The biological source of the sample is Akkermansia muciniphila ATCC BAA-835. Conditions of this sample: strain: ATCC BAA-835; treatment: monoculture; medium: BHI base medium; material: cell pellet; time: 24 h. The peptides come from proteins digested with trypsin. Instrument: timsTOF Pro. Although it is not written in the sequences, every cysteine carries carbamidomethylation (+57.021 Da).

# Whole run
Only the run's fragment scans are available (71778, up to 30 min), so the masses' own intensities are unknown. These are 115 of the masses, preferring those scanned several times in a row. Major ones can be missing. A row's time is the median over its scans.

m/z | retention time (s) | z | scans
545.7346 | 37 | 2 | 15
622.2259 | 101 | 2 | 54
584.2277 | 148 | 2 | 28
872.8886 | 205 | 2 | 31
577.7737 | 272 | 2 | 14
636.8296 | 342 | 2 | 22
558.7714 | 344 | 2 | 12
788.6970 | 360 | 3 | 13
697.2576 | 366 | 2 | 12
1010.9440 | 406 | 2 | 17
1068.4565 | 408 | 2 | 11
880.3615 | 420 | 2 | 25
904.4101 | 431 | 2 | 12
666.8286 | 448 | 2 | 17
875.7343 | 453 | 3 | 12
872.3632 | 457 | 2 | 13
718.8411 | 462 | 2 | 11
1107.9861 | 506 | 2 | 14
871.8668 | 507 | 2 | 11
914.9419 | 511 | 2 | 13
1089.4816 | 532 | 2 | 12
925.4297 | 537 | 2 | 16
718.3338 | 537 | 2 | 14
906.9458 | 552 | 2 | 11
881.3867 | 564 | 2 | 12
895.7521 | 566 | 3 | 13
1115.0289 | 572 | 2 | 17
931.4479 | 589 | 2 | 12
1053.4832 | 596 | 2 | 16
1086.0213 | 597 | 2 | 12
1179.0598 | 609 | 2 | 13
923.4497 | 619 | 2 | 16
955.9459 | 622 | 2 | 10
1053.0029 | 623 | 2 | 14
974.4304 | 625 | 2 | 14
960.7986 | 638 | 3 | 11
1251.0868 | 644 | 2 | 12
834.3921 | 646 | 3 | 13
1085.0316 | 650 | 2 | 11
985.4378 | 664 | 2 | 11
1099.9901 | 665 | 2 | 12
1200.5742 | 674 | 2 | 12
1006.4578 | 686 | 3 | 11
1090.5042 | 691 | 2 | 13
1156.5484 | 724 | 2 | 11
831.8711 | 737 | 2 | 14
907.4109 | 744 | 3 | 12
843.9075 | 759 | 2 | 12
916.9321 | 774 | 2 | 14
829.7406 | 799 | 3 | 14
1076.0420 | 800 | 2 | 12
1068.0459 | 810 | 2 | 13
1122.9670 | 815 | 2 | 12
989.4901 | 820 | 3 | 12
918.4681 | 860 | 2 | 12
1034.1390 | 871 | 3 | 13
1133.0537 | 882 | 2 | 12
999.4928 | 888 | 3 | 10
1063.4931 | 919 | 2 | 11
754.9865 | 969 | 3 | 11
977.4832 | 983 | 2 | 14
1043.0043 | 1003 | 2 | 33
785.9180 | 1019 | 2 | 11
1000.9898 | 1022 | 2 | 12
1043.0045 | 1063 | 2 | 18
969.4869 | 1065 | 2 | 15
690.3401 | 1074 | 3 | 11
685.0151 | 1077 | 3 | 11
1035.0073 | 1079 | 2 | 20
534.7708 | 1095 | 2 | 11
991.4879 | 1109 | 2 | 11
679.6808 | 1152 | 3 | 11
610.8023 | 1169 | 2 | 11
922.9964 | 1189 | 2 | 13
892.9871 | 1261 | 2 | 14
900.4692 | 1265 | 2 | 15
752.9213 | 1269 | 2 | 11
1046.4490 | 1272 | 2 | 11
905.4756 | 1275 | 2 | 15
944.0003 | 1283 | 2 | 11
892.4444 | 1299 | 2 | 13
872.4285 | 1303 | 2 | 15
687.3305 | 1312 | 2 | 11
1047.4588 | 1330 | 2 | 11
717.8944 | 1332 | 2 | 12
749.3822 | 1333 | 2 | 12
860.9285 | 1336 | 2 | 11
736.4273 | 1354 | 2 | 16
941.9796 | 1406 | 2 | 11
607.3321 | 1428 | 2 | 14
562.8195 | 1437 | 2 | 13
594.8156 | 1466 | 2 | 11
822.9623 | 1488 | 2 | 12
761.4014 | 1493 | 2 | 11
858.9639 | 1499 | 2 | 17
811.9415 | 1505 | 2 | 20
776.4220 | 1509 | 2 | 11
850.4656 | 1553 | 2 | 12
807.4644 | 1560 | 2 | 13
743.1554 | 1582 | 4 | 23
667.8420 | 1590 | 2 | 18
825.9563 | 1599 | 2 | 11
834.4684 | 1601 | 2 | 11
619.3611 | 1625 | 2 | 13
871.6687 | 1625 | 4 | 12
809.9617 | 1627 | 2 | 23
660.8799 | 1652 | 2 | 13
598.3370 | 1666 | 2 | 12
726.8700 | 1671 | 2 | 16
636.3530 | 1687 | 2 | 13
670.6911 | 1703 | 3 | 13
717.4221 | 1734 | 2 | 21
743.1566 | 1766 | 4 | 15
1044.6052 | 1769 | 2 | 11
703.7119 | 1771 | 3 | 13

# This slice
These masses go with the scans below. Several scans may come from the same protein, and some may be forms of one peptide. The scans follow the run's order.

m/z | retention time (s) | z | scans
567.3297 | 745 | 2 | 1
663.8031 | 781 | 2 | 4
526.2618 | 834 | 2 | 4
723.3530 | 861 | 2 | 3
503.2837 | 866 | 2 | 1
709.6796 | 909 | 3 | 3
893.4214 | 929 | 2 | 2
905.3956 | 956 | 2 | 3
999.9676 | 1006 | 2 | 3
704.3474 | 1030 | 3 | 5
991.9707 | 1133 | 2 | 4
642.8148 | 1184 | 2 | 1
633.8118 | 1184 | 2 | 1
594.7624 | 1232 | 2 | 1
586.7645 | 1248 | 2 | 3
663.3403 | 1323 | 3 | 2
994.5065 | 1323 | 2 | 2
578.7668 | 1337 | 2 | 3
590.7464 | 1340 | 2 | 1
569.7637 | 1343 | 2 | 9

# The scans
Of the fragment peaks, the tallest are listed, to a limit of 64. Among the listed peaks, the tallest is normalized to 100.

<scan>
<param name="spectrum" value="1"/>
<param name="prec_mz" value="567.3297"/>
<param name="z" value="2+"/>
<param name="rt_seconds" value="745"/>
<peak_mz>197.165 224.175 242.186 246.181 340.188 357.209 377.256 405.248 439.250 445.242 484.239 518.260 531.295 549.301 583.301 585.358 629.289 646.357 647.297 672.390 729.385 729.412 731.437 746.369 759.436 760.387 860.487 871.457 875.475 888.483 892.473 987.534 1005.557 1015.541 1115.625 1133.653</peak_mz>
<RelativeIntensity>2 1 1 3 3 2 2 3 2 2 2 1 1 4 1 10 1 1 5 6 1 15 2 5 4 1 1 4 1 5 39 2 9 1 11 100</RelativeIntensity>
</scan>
Marked peaks: 246.181: y2, 585.358: y5, 672.390: y6, 729.412: y7, 892.473: y8, 1005.557: y9, 242.186: b2, 405.248: b3, 549.301: b5, 646.357: b6, 759.436: b7, 888.483: b8, 357.209: y3-18, 224.175: b2-18, 445.242: b4-17, 531.295: b5-18, 871.457: b8-17, 377.256: a3, 860.487: a8, 1133.653: prec, 340.188: int PIE, 439.250: int PIEV
Candidate peptides:
1. KIYGSPIEVK - 0.99
From: ROK family protein (Amuc_0590, B2UPF0)

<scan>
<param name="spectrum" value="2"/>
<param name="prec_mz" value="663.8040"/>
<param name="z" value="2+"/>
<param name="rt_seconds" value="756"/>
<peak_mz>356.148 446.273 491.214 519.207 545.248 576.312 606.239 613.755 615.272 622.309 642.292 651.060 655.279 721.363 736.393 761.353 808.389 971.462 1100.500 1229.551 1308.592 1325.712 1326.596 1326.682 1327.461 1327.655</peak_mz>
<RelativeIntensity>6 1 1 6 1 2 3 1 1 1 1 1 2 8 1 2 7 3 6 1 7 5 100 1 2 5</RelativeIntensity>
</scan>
Marked peaks: 446.273: y4, 721.363: y7, 808.389: y8, 971.462: y9, 1100.500: y10, 1229.551: y11, 615.272: y11(2+), 356.148: b3, 519.207: b4, 606.239: b5, 491.214: a4, 655.279: prec-17(2+), 1326.596: prec
Candidate peptides:
1. PEEYSGSMTLGR - 0.99
From: ROK family protein (Amuc_0590, B2UPF0)

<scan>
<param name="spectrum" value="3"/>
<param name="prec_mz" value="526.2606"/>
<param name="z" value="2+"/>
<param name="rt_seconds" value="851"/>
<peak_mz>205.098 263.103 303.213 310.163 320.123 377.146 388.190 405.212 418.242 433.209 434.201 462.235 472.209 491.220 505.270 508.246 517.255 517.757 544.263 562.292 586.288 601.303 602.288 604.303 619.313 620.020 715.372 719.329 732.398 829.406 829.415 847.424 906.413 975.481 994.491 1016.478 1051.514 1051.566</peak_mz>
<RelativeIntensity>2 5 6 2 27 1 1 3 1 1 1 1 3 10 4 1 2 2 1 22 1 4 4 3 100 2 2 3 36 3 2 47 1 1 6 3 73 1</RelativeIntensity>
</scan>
Marked peaks: 303.213: y2, 418.242: y3, 505.270: y4, 562.292: y5, 619.313: y6, 310.163: y6(2+), 732.398: y7, 847.424: y8, 994.491: y9, 205.098: b2, 320.123: b3, 433.209: b4, 601.303: y6-18, 602.288: y6-17, 715.372: y7-17, 829.415: y8-18, 405.212: a4, 517.255: prec-18(2+), 1051.514: prec, 263.103: int FD, 517.757: prec-18(2+) iso1
Candidate peptides:
1. GFDLGGSDRK - 0.99
From: ROK family protein (Amuc_0590, B2UPF0)

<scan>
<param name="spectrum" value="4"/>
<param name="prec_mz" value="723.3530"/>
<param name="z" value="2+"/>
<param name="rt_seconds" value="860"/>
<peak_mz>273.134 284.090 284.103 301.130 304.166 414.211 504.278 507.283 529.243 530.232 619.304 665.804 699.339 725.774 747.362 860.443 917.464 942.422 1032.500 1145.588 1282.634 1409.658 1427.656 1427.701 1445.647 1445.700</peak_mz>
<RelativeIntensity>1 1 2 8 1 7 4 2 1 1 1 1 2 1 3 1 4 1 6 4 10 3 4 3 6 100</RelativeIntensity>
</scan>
Marked peaks: 304.166: y2, 504.278: y4, 619.304: y5, 747.362: y6, 860.443: y7, 917.464: y8, 1032.500: y9, 1145.588: y10, 1282.634: y11, 301.130: b2, 414.211: b3, 529.243: b4, 699.339: b6, 942.422: b8, 273.134: a2, 1445.700: prec
Candidate peptides:
1. YHIDGIQDSLER - 0.99
From: ROK family protein (Amuc_0590, B2UPF0)

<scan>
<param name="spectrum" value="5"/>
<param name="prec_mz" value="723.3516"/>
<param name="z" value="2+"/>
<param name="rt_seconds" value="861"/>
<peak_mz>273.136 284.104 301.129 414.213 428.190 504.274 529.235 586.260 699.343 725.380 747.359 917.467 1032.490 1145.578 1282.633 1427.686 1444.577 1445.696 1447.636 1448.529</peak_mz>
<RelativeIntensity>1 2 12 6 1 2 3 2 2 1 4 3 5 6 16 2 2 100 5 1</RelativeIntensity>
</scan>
The same precursor as scan 4 and at about the same time. Shared peaks include that scan's b4, b6, y4, y6, y8, y9, y10 and y11.
Marked peaks: 504.274: y4, 747.359: y6, 917.467: y8, 1032.490: y9, 1145.578: y10, 1282.633: y11, 301.129: b2, 414.213: b3, 529.235: b4, 586.260: b5, 699.343: b6, 273.136: a2, 1445.696: prec
Candidate peptides:
1. YHIDGIQDSLER - 0.99
From: ROK family protein (Amuc_0590, B2UPF0)

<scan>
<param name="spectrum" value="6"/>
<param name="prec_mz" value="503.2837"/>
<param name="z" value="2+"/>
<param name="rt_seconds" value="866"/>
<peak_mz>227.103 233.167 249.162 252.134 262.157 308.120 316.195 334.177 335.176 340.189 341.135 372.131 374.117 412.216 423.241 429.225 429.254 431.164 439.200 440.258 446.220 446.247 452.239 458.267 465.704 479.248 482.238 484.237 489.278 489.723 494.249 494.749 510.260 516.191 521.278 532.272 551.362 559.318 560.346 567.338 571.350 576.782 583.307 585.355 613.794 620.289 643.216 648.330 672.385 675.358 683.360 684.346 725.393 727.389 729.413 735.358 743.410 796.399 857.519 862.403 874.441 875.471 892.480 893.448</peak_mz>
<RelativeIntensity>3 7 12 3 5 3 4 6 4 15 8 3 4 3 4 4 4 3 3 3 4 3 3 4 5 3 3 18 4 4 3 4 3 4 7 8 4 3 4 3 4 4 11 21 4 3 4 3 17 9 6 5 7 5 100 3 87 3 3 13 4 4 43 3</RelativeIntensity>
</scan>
Against scan 1, this peptide measures about 128.09 Da lighter. Shared peaks include scan 1's y5, y6, y7 and y8.
Marked peaks: 585.355: y5, 672.385: y6, 729.413: y7, 892.480: y8, 334.177: b3, 249.162: a2, 340.189: int PIE
Candidate peptides:
1. IYGSPIEVK - 0.99
From: ROK family protein (Amuc_0590, B2UPF0)

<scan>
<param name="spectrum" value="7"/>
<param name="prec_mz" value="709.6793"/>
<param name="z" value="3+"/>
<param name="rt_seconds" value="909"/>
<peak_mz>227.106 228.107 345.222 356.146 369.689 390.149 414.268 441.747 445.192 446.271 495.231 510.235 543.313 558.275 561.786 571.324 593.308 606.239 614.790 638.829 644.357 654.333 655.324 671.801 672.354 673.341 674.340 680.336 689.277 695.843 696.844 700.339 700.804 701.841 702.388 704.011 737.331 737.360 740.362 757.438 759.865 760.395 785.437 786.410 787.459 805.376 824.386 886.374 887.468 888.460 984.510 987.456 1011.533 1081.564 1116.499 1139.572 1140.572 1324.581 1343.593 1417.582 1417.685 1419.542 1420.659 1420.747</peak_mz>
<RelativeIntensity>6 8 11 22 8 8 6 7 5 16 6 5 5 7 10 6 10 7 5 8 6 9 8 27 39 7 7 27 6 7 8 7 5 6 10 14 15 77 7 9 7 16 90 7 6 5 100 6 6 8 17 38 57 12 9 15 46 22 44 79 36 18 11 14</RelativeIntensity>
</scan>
Marked peaks: 345.222: y3, 446.271: y4, 593.308: y5, 680.336: y6, 737.360: y7, 824.386: y8, 987.456: y9, 1116.499: y10, 671.801: y12(2+), 414.268: b4, 543.313: b5, 672.354: b6, 785.437: b7, 441.747: b8(2+), 1011.533: b9, 1140.572: b10, 695.843: b12(2+), 760.395: y8-64, 1324.581: y12-18, 654.333: b6-18, 655.324: b6-17, 561.786: b10-18(2+), 644.357: a6, 704.011: prec-17(3+), 356.146: int PEE, 445.192: int SVEE, 606.239: int PEEYS
Candidate peptides:
1. KVSVEELPEEYSGSM[Oxidation]TLGR - 0.99
From: ROK family protein (Amuc_0590, B2UPF0)

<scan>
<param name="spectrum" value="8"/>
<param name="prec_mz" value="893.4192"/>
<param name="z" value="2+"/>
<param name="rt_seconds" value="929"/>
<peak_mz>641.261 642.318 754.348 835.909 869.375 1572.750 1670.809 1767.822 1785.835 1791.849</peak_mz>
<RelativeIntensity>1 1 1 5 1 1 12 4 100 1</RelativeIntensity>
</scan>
Against scan 4, this peptide measures about 340.13 Da heavier. Shifted by that mass: scan 4's b2 to 641.261 (b5 here), b3 to 754.348 (b6 here), b4 to 869.375 (b7 here).
Marked peaks: 1670.809: y14, 835.909: y14(2+), 641.261: b5, 754.348: b6, 869.375: b7, 1785.835: prec
Candidate peptides:
1. DPQYHIDGIQDSLER - 0.90
From: ROK family protein (Amuc_0590, B2UPF0)

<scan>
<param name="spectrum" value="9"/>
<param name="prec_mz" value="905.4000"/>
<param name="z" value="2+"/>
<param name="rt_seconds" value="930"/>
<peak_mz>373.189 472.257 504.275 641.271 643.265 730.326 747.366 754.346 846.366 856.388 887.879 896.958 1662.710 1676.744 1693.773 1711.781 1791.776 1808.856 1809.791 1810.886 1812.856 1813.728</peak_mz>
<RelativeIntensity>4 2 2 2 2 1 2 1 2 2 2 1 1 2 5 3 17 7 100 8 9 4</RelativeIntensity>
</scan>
Marked peaks: 504.275: y4, 643.265: y5, 641.271: b5, 754.346: b6, 1676.744: y14-18, 1809.791: prec
Candidate peptides:
1. DPQYHIDGIQDSLER + an aluminium ion in place of three protons (+23.958 Da) (site open) - 0.40
From: ROK family protein (Amuc_0590, B2UPF0), if the peptide is right

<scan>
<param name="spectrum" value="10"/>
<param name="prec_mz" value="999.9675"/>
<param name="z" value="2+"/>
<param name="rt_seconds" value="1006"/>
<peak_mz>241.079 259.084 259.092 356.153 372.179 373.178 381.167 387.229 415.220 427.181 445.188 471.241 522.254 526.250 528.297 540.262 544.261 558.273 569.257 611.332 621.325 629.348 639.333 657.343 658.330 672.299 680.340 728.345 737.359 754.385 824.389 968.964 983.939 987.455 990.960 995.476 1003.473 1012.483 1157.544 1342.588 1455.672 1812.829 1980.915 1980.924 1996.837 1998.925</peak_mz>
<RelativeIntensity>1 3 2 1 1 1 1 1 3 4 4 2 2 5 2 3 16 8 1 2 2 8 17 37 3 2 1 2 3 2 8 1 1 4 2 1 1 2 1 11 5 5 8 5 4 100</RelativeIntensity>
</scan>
Against scan 7, the neutral mass is about 128.10 Da lighter. Recurring here: that scan's y6, y7, y8 and y9. Moved by the same mass: scan 7's b5 to 415.220 (b4 here), b6 to 544.261 (b5 here), b7 to 657.343 (b6 here), b10 to 1012.483 (b9 here).
Marked peaks: 680.340: y6, 737.359: y7, 824.389: y8, 987.455: y9, 1342.588: y12, 1455.672: y13, 728.345: y13(2+), 1812.829: y16, 415.220: b4, 544.261: b5, 657.343: b6, 754.385: b7, 1012.483: b9, 526.250: b5-18, 639.333: b6-18, 1157.544: b10-18, 629.348: a6, 990.960: prec-18(2+), 1998.925: prec, 241.079: int EE-18, 259.092: int EE, 372.179: int EEL, 471.241: int VEEL
Candidate peptides:
1. VSVEELPEEYSGSM[Oxidation]TLGR - 0.99
From: ROK family protein (Amuc_0590, B2UPF0)

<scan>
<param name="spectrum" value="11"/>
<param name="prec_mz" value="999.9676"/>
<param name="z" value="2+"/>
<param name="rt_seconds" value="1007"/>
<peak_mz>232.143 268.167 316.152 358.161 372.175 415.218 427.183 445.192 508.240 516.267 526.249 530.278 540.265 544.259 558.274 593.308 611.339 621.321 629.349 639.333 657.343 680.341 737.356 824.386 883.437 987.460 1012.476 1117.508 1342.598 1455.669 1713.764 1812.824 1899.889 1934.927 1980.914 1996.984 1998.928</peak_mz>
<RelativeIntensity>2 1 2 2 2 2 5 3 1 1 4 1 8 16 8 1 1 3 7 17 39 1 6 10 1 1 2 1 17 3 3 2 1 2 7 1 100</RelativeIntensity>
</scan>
The same precursor as scan 10 and at about the same time. Recurring here: that scan's b9, y6, y7, y8, y9, y12, y13 and y16.
Marked peaks: 232.143: y2, 593.308: y5, 680.341: y6, 737.356: y7, 824.386: y8, 987.460: y9, 1342.598: y12, 1455.669: y13, 1713.764: y15, 1812.824: y16, 1899.889: y17, 415.218: b4, 544.259: b5, 657.343: b6, 883.437: b8, 1012.476: b9, 268.167: b3-18, 526.249: b5-18, 639.333: b6-18, 516.267: a5, 629.349: a6, 1998.928: prec, 358.161: int VEE, 372.175: int EEL, 445.192: int SVEE
Candidate peptides:
1. VSVEELPEEYSGSM[Oxidation]TLGR - 0.99
From: ROK family protein (Amuc_0590, B2UPF0)

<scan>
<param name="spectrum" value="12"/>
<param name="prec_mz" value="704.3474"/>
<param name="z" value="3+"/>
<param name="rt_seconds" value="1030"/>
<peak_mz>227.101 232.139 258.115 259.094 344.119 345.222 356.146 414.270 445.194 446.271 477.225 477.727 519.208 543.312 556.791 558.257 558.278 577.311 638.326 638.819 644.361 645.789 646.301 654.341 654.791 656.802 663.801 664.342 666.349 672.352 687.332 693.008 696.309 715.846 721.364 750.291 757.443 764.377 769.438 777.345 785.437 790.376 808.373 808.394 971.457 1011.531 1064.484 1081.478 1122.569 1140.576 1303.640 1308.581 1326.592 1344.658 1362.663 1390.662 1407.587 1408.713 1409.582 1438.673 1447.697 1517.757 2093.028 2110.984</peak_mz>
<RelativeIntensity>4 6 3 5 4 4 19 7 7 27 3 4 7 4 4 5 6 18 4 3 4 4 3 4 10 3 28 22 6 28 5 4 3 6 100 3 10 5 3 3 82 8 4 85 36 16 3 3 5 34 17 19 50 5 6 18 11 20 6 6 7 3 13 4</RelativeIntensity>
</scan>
Against scan 7, this peptide measures about 16.00 Da lighter. The peaks in common include that scan's b4, b5, b6, b7, b9, b10, y3 and y4. Shifted by that mass: scan 7's y5 to 577.311, y6 to 664.342, y7 to 721.364, y8 to 808.394, y9 to 971.457.
Marked peaks: 232.139: y2, 345.222: y3, 446.271: y4, 577.311: y5, 664.342: y6, 721.364: y7, 808.394: y8, 971.457: y9, 1326.592: y12, 663.801: y12(2+), 414.270: b4, 543.312: b5, 672.352: b6, 785.437: b7, 1011.531: b9, 1140.576: b10, 1303.640: b11, 1390.662: b12, 1447.697: b13, 477.225: y9-18(2+), 1308.581: y12-18, 654.791: y12-18(2+), 654.341: b6-18, 1122.569: b10-18, 644.361: a6, 757.443: a7, 227.101: int PE, 356.146: int PEE, 445.194: int SVEE, 519.208: int PEEY
Candidate peptides:
1. KVSVEELPEEYSGSMTLGR - 0.99
From: ROK family protein (Amuc_0590, B2UPF0)

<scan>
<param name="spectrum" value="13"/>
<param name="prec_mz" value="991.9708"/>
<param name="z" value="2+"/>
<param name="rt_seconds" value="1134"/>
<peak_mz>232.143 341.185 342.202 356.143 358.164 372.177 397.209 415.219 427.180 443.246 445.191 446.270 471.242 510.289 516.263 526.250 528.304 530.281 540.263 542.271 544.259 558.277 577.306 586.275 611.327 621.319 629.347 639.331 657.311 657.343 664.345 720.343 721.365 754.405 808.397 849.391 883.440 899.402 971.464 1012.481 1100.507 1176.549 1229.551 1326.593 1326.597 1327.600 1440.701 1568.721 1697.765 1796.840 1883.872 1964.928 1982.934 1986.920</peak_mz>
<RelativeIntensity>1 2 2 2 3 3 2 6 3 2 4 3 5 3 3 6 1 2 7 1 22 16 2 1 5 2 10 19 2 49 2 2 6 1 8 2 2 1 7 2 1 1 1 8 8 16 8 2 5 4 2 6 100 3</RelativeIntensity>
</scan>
Against scan 10, this peptide measures about 15.99 Da lighter. The peaks in common include that scan's b4, b5, b6 and b9. Moved by the same mass: that scan's y6 to 664.345, y7 to 721.365, y8 to 808.397, y9 to 971.464, y12 to 1326.597.
Marked peaks: 232.143: y2, 446.270: y4, 577.306: y5, 664.345: y6, 721.365: y7, 808.397: y8, 971.464: y9, 1100.507: y10, 1229.551: y11, 1326.597: y12, 720.343: y13(2+), 1568.721: y14, 1697.765: y15, 849.391: y15(2+), 1796.840: y16, 1883.872: y17, 415.219: b4, 544.259: b5, 657.343: b6, 754.405: b7, 883.440: b8, 1012.481: b9, 397.209: b4-18, 526.250: b5-18, 639.331: b6-18, 516.263: a5, 629.347: a6, 1982.934: prec, 356.143: int PEE, 372.177: int EEL, 445.191: int SVEE, 471.242: int VEEL
Candidate peptides:
1. VSVEELPEEYSGSMTLGR - 0.99
From: ROK family protein (Amuc_0590, B2UPF0)

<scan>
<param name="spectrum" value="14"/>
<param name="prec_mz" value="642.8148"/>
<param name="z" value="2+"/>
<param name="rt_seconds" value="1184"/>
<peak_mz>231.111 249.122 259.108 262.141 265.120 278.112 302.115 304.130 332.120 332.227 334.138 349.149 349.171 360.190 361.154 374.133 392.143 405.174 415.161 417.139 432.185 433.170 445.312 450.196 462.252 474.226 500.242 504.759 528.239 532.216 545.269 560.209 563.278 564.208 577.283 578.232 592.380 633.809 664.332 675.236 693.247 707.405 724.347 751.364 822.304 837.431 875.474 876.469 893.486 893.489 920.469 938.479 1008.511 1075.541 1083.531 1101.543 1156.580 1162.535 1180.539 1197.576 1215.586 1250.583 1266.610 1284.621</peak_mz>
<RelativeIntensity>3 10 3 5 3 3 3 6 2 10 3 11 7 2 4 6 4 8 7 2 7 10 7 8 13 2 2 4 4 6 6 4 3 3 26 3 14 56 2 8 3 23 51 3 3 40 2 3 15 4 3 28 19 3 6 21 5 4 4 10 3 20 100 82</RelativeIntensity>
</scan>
Marked peaks: 332.227: y3, 445.312: y4, 592.380: y5, 707.405: y6, 893.489: y7, 1008.511: y8, 504.759: y8(2+), 392.143: b3, 693.247: b5, 875.474: y7-18, 876.469: y7-17, 259.108: b2-18, 374.133: b3-18, 560.209: b4-18, 675.236: b5-18, 822.304: b6-18, 249.122: a2, 633.809: prec-18(2+), 1284.621: prec, 417.139: int DWD, 564.208: int FDWD
Candidate peptides:
1. EFDWDFIGKK - 0.99
From: ROK family protein (Amuc_0590, B2UPF0)
Probably mixed in: ANYTLFDLSDK (2+), giving 262.141: y2, 349.149: b3, 349.171: y3, 450.196: b4, 462.252: y4, 563.278: b5, 577.283: y5, 724.347: y6, 837.431: y7, 938.479: y8, 1101.543: y9, 1215.586: y10

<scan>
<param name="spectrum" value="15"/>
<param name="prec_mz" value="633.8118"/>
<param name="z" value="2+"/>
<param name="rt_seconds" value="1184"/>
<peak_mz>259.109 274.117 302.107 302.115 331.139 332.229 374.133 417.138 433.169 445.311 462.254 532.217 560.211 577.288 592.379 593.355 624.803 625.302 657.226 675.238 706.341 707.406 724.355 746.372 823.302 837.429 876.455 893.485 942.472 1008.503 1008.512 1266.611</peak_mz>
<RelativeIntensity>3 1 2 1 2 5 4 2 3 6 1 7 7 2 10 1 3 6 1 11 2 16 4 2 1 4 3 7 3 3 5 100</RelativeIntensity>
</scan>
Relative to scan 14, the neutral mass is about 18.01 Da lighter. The peaks in common include scan 14's y3, y4, y5, y6, y7 and y8. Shifted by that mass: scan 14's b3 to 374.133, b5 to 675.238.
Marked peaks: 332.229: y3, 445.311: y4, 592.379: y5, 707.406: y6, 893.485: y7, 1008.512: y8, 259.109: b2, 374.133: b3, 560.211: b4, 675.238: b5, 876.455: y7-17, 657.226: b5-18, 532.217: a4, 624.803: prec-18(2+), 1266.611: prec, 417.138: int DWD
Candidate peptides:
1. [Glu->pyro-Glu]-EFDWDFIGKK - 0.75
From: ROK family protein (Amuc_0590, B2UPF0), if the peptide is right

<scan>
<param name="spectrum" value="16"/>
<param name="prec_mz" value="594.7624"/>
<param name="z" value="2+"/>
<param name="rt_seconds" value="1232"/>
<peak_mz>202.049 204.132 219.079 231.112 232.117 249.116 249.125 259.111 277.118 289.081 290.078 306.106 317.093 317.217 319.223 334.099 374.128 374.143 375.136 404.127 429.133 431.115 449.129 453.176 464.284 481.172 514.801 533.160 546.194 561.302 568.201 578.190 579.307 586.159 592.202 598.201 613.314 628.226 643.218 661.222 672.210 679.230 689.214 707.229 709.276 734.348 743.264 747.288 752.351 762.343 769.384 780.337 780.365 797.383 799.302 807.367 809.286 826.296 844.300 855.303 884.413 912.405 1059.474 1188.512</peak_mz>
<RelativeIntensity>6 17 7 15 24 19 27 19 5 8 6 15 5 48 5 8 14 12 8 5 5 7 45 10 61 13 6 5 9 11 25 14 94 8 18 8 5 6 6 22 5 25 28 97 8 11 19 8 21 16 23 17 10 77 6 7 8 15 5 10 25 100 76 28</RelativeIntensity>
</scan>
Marked peaks: 204.132: y2, 317.217: y3, 464.284: y4, 579.307: y5, 797.383: y6, 912.405: y7, 1059.474: y8, 277.118: b2, 561.302: y5-18, 780.365: y6-17, 259.111: b2-18, 374.128: b3-18, 592.202: b4-18, 707.229: b5-18, 249.125: a2, 1188.512: prec, 306.106: int DW[Dioxidation]-28, 334.099: int DW[Dioxidation], 449.129: int DW[Dioxidation]D, 481.172: int FDW[Dioxidation]
Candidate peptides:
1. EFDW[Dioxidation]DFIGK - 0.90
From: ROK family protein (Amuc_0590, B2UPF0)

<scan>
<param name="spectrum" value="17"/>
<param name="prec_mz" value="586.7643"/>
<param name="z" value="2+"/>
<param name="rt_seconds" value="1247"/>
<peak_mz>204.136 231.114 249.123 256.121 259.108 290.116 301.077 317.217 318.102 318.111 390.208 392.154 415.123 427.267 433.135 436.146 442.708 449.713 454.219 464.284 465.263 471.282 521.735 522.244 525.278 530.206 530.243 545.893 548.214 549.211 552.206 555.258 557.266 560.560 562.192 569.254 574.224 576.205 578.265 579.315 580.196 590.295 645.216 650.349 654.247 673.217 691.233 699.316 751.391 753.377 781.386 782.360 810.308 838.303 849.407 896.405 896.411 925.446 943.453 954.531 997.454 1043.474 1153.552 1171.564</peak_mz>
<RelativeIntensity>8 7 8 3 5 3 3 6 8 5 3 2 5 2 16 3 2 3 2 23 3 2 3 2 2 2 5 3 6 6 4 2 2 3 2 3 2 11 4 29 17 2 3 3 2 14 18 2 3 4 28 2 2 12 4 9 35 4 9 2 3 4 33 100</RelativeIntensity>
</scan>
Compared with scan 16, this peptide measures about 16.00 Da lighter. Shared peaks include scan 16's y2, y3, y4 and y5. Shifted by that mass: that scan's y6 to 781.386, y7 to 896.411, y8 to 1043.474.
Marked peaks: 204.136: y2, 317.217: y3, 464.284: y4, 579.315: y5, 781.386: y6, 896.411: y7, 1043.474: y8, 522.244: y8(2+), 259.108: b2-18, 576.205: b4-18, 691.233: b5-18, 838.303: b6-18, 249.123: a2, 433.135: int DW[Oxidation]D
Candidate peptides:
1. EFDW[Oxidation]DFIGK - 0.90
From: ROK family protein (Amuc_0590, B2UPF0)

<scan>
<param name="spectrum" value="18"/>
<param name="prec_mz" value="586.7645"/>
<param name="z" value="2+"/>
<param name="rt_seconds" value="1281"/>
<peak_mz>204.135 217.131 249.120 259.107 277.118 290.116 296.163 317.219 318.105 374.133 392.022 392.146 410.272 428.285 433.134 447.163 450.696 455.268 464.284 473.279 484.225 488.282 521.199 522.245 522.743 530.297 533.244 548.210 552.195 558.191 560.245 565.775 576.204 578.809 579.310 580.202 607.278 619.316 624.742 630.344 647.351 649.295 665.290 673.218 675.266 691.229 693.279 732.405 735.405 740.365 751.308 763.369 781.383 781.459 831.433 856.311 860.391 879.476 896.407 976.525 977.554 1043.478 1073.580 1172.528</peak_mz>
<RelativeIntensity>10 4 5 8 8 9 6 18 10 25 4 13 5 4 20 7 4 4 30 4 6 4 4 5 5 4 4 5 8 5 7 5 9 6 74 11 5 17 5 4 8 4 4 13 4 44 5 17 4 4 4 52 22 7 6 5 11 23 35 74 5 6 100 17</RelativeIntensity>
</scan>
The same precursor as scan 17. Shared peaks include scan 17's y2, y3, y4, y5, y6, y7, y8 and y8(2+).
Marked peaks: 204.135: y2, 317.219: y3, 464.284: y4, 579.310: y5, 781.383: y6, 896.407: y7, 1043.478: y8, 522.245: y8(2+), 277.118: b2, 392.146: b3, 856.311: b6, 763.369: y6-18, 259.107: b2-18, 374.133: b3-18, 576.204: b4-18, 691.229: b5-18, 249.120: a2, 1172.528: prec, 318.105: int DW[Oxidation], 433.134: int DW[Oxidation]D, 580.202: int FDW[Oxidation]D, 522.743: y8(2+) iso1
Candidate peptides:
1. EFDW[Oxidation]DFIGK - 0.90
From: ROK family protein (Amuc_0590, B2UPF0)

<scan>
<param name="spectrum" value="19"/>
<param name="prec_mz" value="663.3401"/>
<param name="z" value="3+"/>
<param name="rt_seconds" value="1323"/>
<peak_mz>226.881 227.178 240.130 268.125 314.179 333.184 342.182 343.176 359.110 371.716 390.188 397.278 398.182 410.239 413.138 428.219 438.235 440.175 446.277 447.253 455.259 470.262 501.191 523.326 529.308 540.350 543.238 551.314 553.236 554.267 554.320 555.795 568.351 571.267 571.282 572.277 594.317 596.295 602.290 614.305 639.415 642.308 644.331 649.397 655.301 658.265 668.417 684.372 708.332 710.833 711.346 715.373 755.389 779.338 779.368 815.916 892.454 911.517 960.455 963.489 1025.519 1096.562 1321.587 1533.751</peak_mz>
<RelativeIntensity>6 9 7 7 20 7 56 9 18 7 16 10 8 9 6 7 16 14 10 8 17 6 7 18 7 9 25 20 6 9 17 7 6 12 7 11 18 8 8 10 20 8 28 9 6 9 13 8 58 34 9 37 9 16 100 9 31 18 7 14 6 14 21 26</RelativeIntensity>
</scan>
Marked peaks: 333.184: y3, 446.277: y4, 708.332: y6, 779.368: y7, 390.188: y7(2+), 892.454: y8, 963.489: y9, 1321.587: y13, 710.833: y14(2+), 1533.751: y15, 644.331: y19(3+), 342.182: b4, 455.259: b5, 568.351: b6, 1025.519: b11, 1096.562: b12, 529.308: y5-64, 715.373: y7-64, 438.235: b5-17, 551.314: b6-17, 649.397: b7-18, 314.179: a4, 540.350: a6, 397.278: int ILVA
Candidate peptides:
1. GGNIILVAGDDAIADM[Oxidation]LASR - 0.99
From: ROK family protein (Amuc_0590, B2UPF0)

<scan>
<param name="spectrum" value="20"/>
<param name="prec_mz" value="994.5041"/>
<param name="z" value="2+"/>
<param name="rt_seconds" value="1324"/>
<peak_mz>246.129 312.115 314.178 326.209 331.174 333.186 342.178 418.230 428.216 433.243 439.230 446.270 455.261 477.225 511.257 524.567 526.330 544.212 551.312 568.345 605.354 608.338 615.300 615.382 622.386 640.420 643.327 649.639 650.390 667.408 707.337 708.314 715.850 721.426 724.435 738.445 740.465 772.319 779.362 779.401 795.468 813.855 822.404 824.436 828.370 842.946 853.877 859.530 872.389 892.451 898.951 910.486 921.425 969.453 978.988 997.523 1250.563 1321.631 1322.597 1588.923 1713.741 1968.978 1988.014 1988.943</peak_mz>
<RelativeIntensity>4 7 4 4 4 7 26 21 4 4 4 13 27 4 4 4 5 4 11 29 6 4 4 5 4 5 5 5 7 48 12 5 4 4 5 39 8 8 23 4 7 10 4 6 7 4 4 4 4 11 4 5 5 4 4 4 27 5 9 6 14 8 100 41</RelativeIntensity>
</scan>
The same neutral mass as scan 19, at another charge and at about the same time. Recurring here: scan 19's b4, b5, b6, y3, y4, y7 and y8.
Marked peaks: 333.186: y3, 446.270: y4, 779.362: y7, 892.451: y8, 1250.563: y12, 342.178: b4, 455.261: b5, 568.345: b6, 667.408: b7, 738.445: b8, 795.468: b9, 910.486: b10, 551.312: b6-17, 650.390: b7-17, 721.426: b8-17, 314.178: a4
Candidate peptides:
1. GGNIILVAGDDAIADM[Oxidation]LASR - 0.99
From: ROK family protein (Amuc_0590, B2UPF0)

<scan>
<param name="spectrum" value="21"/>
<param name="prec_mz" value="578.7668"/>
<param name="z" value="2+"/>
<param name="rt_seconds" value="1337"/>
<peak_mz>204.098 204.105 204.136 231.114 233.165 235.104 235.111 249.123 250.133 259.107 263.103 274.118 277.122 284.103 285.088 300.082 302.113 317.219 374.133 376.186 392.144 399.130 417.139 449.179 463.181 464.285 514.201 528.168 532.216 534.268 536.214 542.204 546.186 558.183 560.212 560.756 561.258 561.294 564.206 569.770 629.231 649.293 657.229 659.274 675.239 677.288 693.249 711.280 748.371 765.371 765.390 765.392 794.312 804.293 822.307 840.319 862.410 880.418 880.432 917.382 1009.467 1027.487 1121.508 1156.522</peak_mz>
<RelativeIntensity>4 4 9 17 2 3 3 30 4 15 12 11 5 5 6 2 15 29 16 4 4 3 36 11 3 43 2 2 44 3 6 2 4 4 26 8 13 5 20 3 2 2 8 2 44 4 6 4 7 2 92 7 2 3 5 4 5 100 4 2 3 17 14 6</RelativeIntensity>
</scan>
Compared with scan 17, the neutral mass is about 16.00 Da lighter. Shared peaks include scan 17's y2, y3 and y4. Moved by the same mass: scan 17's y6 to 765.392, y7 to 880.418, y8 to 1027.487.
Marked peaks: 204.136: y2, 317.219: y3, 464.285: y4, 765.392: y6, 880.418: y7, 1027.487: y8, 277.122: b2, 392.144: b3, 693.249: b5, 840.319: b6, 748.371: y6-17, 862.410: y7-18, 1009.467: y8-18, 259.107: b2-18, 374.133: b3-18, 560.212: b4-18, 675.239: b5-18, 822.307: b6-18, 249.123: a2, 569.770: prec-18(2+), 1156.522: prec, 263.103: int FD, 274.118: int DW-28, 302.113: int DW, 376.186: int DFI, 417.139: int DWD, 449.179: int FDW, 564.206: int FDWD
Candidate peptides:
1. EFDWDFIGK - 0.99
From: ROK family protein (Amuc_0590, B2UPF0)

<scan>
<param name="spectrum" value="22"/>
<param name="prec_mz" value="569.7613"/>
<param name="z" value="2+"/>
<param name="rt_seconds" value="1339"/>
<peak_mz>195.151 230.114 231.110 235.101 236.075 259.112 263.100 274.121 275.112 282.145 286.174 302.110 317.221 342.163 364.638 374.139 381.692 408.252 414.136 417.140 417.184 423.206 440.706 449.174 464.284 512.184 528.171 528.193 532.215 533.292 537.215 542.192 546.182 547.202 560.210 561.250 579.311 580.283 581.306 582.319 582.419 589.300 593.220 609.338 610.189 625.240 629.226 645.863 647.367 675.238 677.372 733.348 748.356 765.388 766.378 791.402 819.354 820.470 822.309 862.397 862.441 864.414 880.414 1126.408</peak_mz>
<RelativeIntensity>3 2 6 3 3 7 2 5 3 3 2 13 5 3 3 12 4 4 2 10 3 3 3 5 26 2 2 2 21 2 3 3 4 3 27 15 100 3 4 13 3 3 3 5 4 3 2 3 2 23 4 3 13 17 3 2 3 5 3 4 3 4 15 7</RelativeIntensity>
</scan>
Relative to scan 21, this peptide measures about 18.01 Da lighter. The peaks in common include scan 21's y3, y4, y6 and y7. Shifted by that mass: that scan's b2 to 259.112, b3 to 374.139, b5 to 675.238, b6 to 822.309.
Marked peaks: 317.221: y3, 464.284: y4, 579.311: y5, 765.388: y6, 880.414: y7, 440.706: y7(2+), 259.112: b2, 374.139: b3, 560.210: b4, 675.238: b5, 822.309: b6, 748.356: y6-17, 862.397: y7-18, 231.110: a2, 532.215: a4, 561.250: prec-17(2+), 263.100: int FD, 302.110: int DW, 417.140: int DWD
Candidate peptides:
1. [Glu->pyro-Glu]-EFDWDFIGK - 0.70
From: ROK family protein (Amuc_0590, B2UPF0), if the peptide is right

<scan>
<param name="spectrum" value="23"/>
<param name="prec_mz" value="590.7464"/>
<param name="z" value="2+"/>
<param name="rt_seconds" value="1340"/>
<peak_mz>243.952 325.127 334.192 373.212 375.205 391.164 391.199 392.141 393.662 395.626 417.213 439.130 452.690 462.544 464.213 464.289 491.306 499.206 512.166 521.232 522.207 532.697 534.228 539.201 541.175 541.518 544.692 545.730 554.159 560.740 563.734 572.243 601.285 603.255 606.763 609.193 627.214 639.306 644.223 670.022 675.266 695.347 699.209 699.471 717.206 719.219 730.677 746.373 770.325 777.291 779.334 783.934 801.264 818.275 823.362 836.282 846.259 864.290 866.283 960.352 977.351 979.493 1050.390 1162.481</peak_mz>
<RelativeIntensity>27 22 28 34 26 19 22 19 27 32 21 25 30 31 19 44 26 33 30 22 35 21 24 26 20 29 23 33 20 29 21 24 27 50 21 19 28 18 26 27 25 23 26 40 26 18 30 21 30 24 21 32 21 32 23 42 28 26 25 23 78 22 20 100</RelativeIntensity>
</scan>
Compared with scan 21, this peptide measures about 23.96 Da heavier. Shared peaks include that scan's b3 and y4. Moved by the same mass: that scan's b5 to 717.206, b6 to 864.290.
Marked peaks: 464.289: y4, 452.690: y7(2+), 392.141: b3, 717.206: b5, 864.290: b6, 977.351: b7, 699.209: b5-18, 846.259: b6-18, 836.282: a6
Candidate peptides:
1. EFDWDFIGK, carrying an aluminium ion in place of three protons (+23.958 Da) at an undetermined site - 0.90
From: ROK family protein (Amuc_0590, B2UPF0)

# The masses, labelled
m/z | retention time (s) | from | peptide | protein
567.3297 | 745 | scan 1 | KIYGSPIEVK | ROK family protein (B2UPF0)
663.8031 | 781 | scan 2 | PEEYSGSMTLGR | ROK family protein (B2UPF0)
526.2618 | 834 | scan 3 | GFDLGGSDRK | ROK family protein (B2UPF0)
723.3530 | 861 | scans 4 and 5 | YHIDGIQDSLER | ROK family protein (B2UPF0)
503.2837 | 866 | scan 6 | IYGSPIEVK | ROK family protein (B2UPF0)
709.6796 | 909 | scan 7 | KVSVEELPEEYSGSM[Oxidation]TLGR | ROK family protein (B2UPF0)
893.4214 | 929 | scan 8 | DPQYHIDGIQDSLER | ROK family protein (B2UPF0)
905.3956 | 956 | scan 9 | DPQYHIDGIQDSLER + an aluminium ion in place of three protons (+23.958 Da) (site open) (only a guess) | ROK family protein (B2UPF0), if the peptide is right
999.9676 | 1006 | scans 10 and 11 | VSVEELPEEYSGSM[Oxidation]TLGR | ROK family protein (B2UPF0)
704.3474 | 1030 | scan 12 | KVSVEELPEEYSGSMTLGR | ROK family protein (B2UPF0)
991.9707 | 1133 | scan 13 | VSVEELPEEYSGSMTLGR | ROK family protein (B2UPF0)
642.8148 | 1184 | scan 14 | EFDWDFIGKK | ROK family protein (B2UPF0)
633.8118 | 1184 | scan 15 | [Glu->pyro-Glu]-EFDWDFIGKK (uncertain) | ROK family protein (B2UPF0), if the peptide is right
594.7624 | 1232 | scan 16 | EFDW[Dioxidation]DFIGK | ROK family protein (B2UPF0)
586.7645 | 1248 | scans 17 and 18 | EFDW[Oxidation]DFIGK | ROK family protein (B2UPF0)
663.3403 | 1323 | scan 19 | GGNIILVAGDDAIADM[Oxidation]LASR | ROK family protein (B2UPF0)
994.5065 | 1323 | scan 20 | GGNIILVAGDDAIADM[Oxidation]LASR | ROK family protein (B2UPF0)
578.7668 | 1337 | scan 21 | EFDWDFIGK | ROK family protein (B2UPF0)
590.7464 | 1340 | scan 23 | EFDWDFIGK, carrying an aluminium ion in place of three protons (+23.958 Da) at an undetermined site | ROK family protein (B2UPF0)
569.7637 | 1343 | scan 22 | [Glu->pyro-Glu]-EFDWDFIGK (uncertain) | ROK family protein (B2UPF0), if the peptide is right

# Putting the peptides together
- Scans 1, 2, 3, 4, 5, 6, 7, 8, 10, 11, 12, 13, 14, 16, 17, 18, 19, 20, 21 and 23: 11 peptides of ROK family protein (Amuc_0590, B2UPF0). These scans cover residues 83-102, 110-147, 155-164 and 188-202 of its 460 residues. Scans 9, 15 and 22 may belong here too.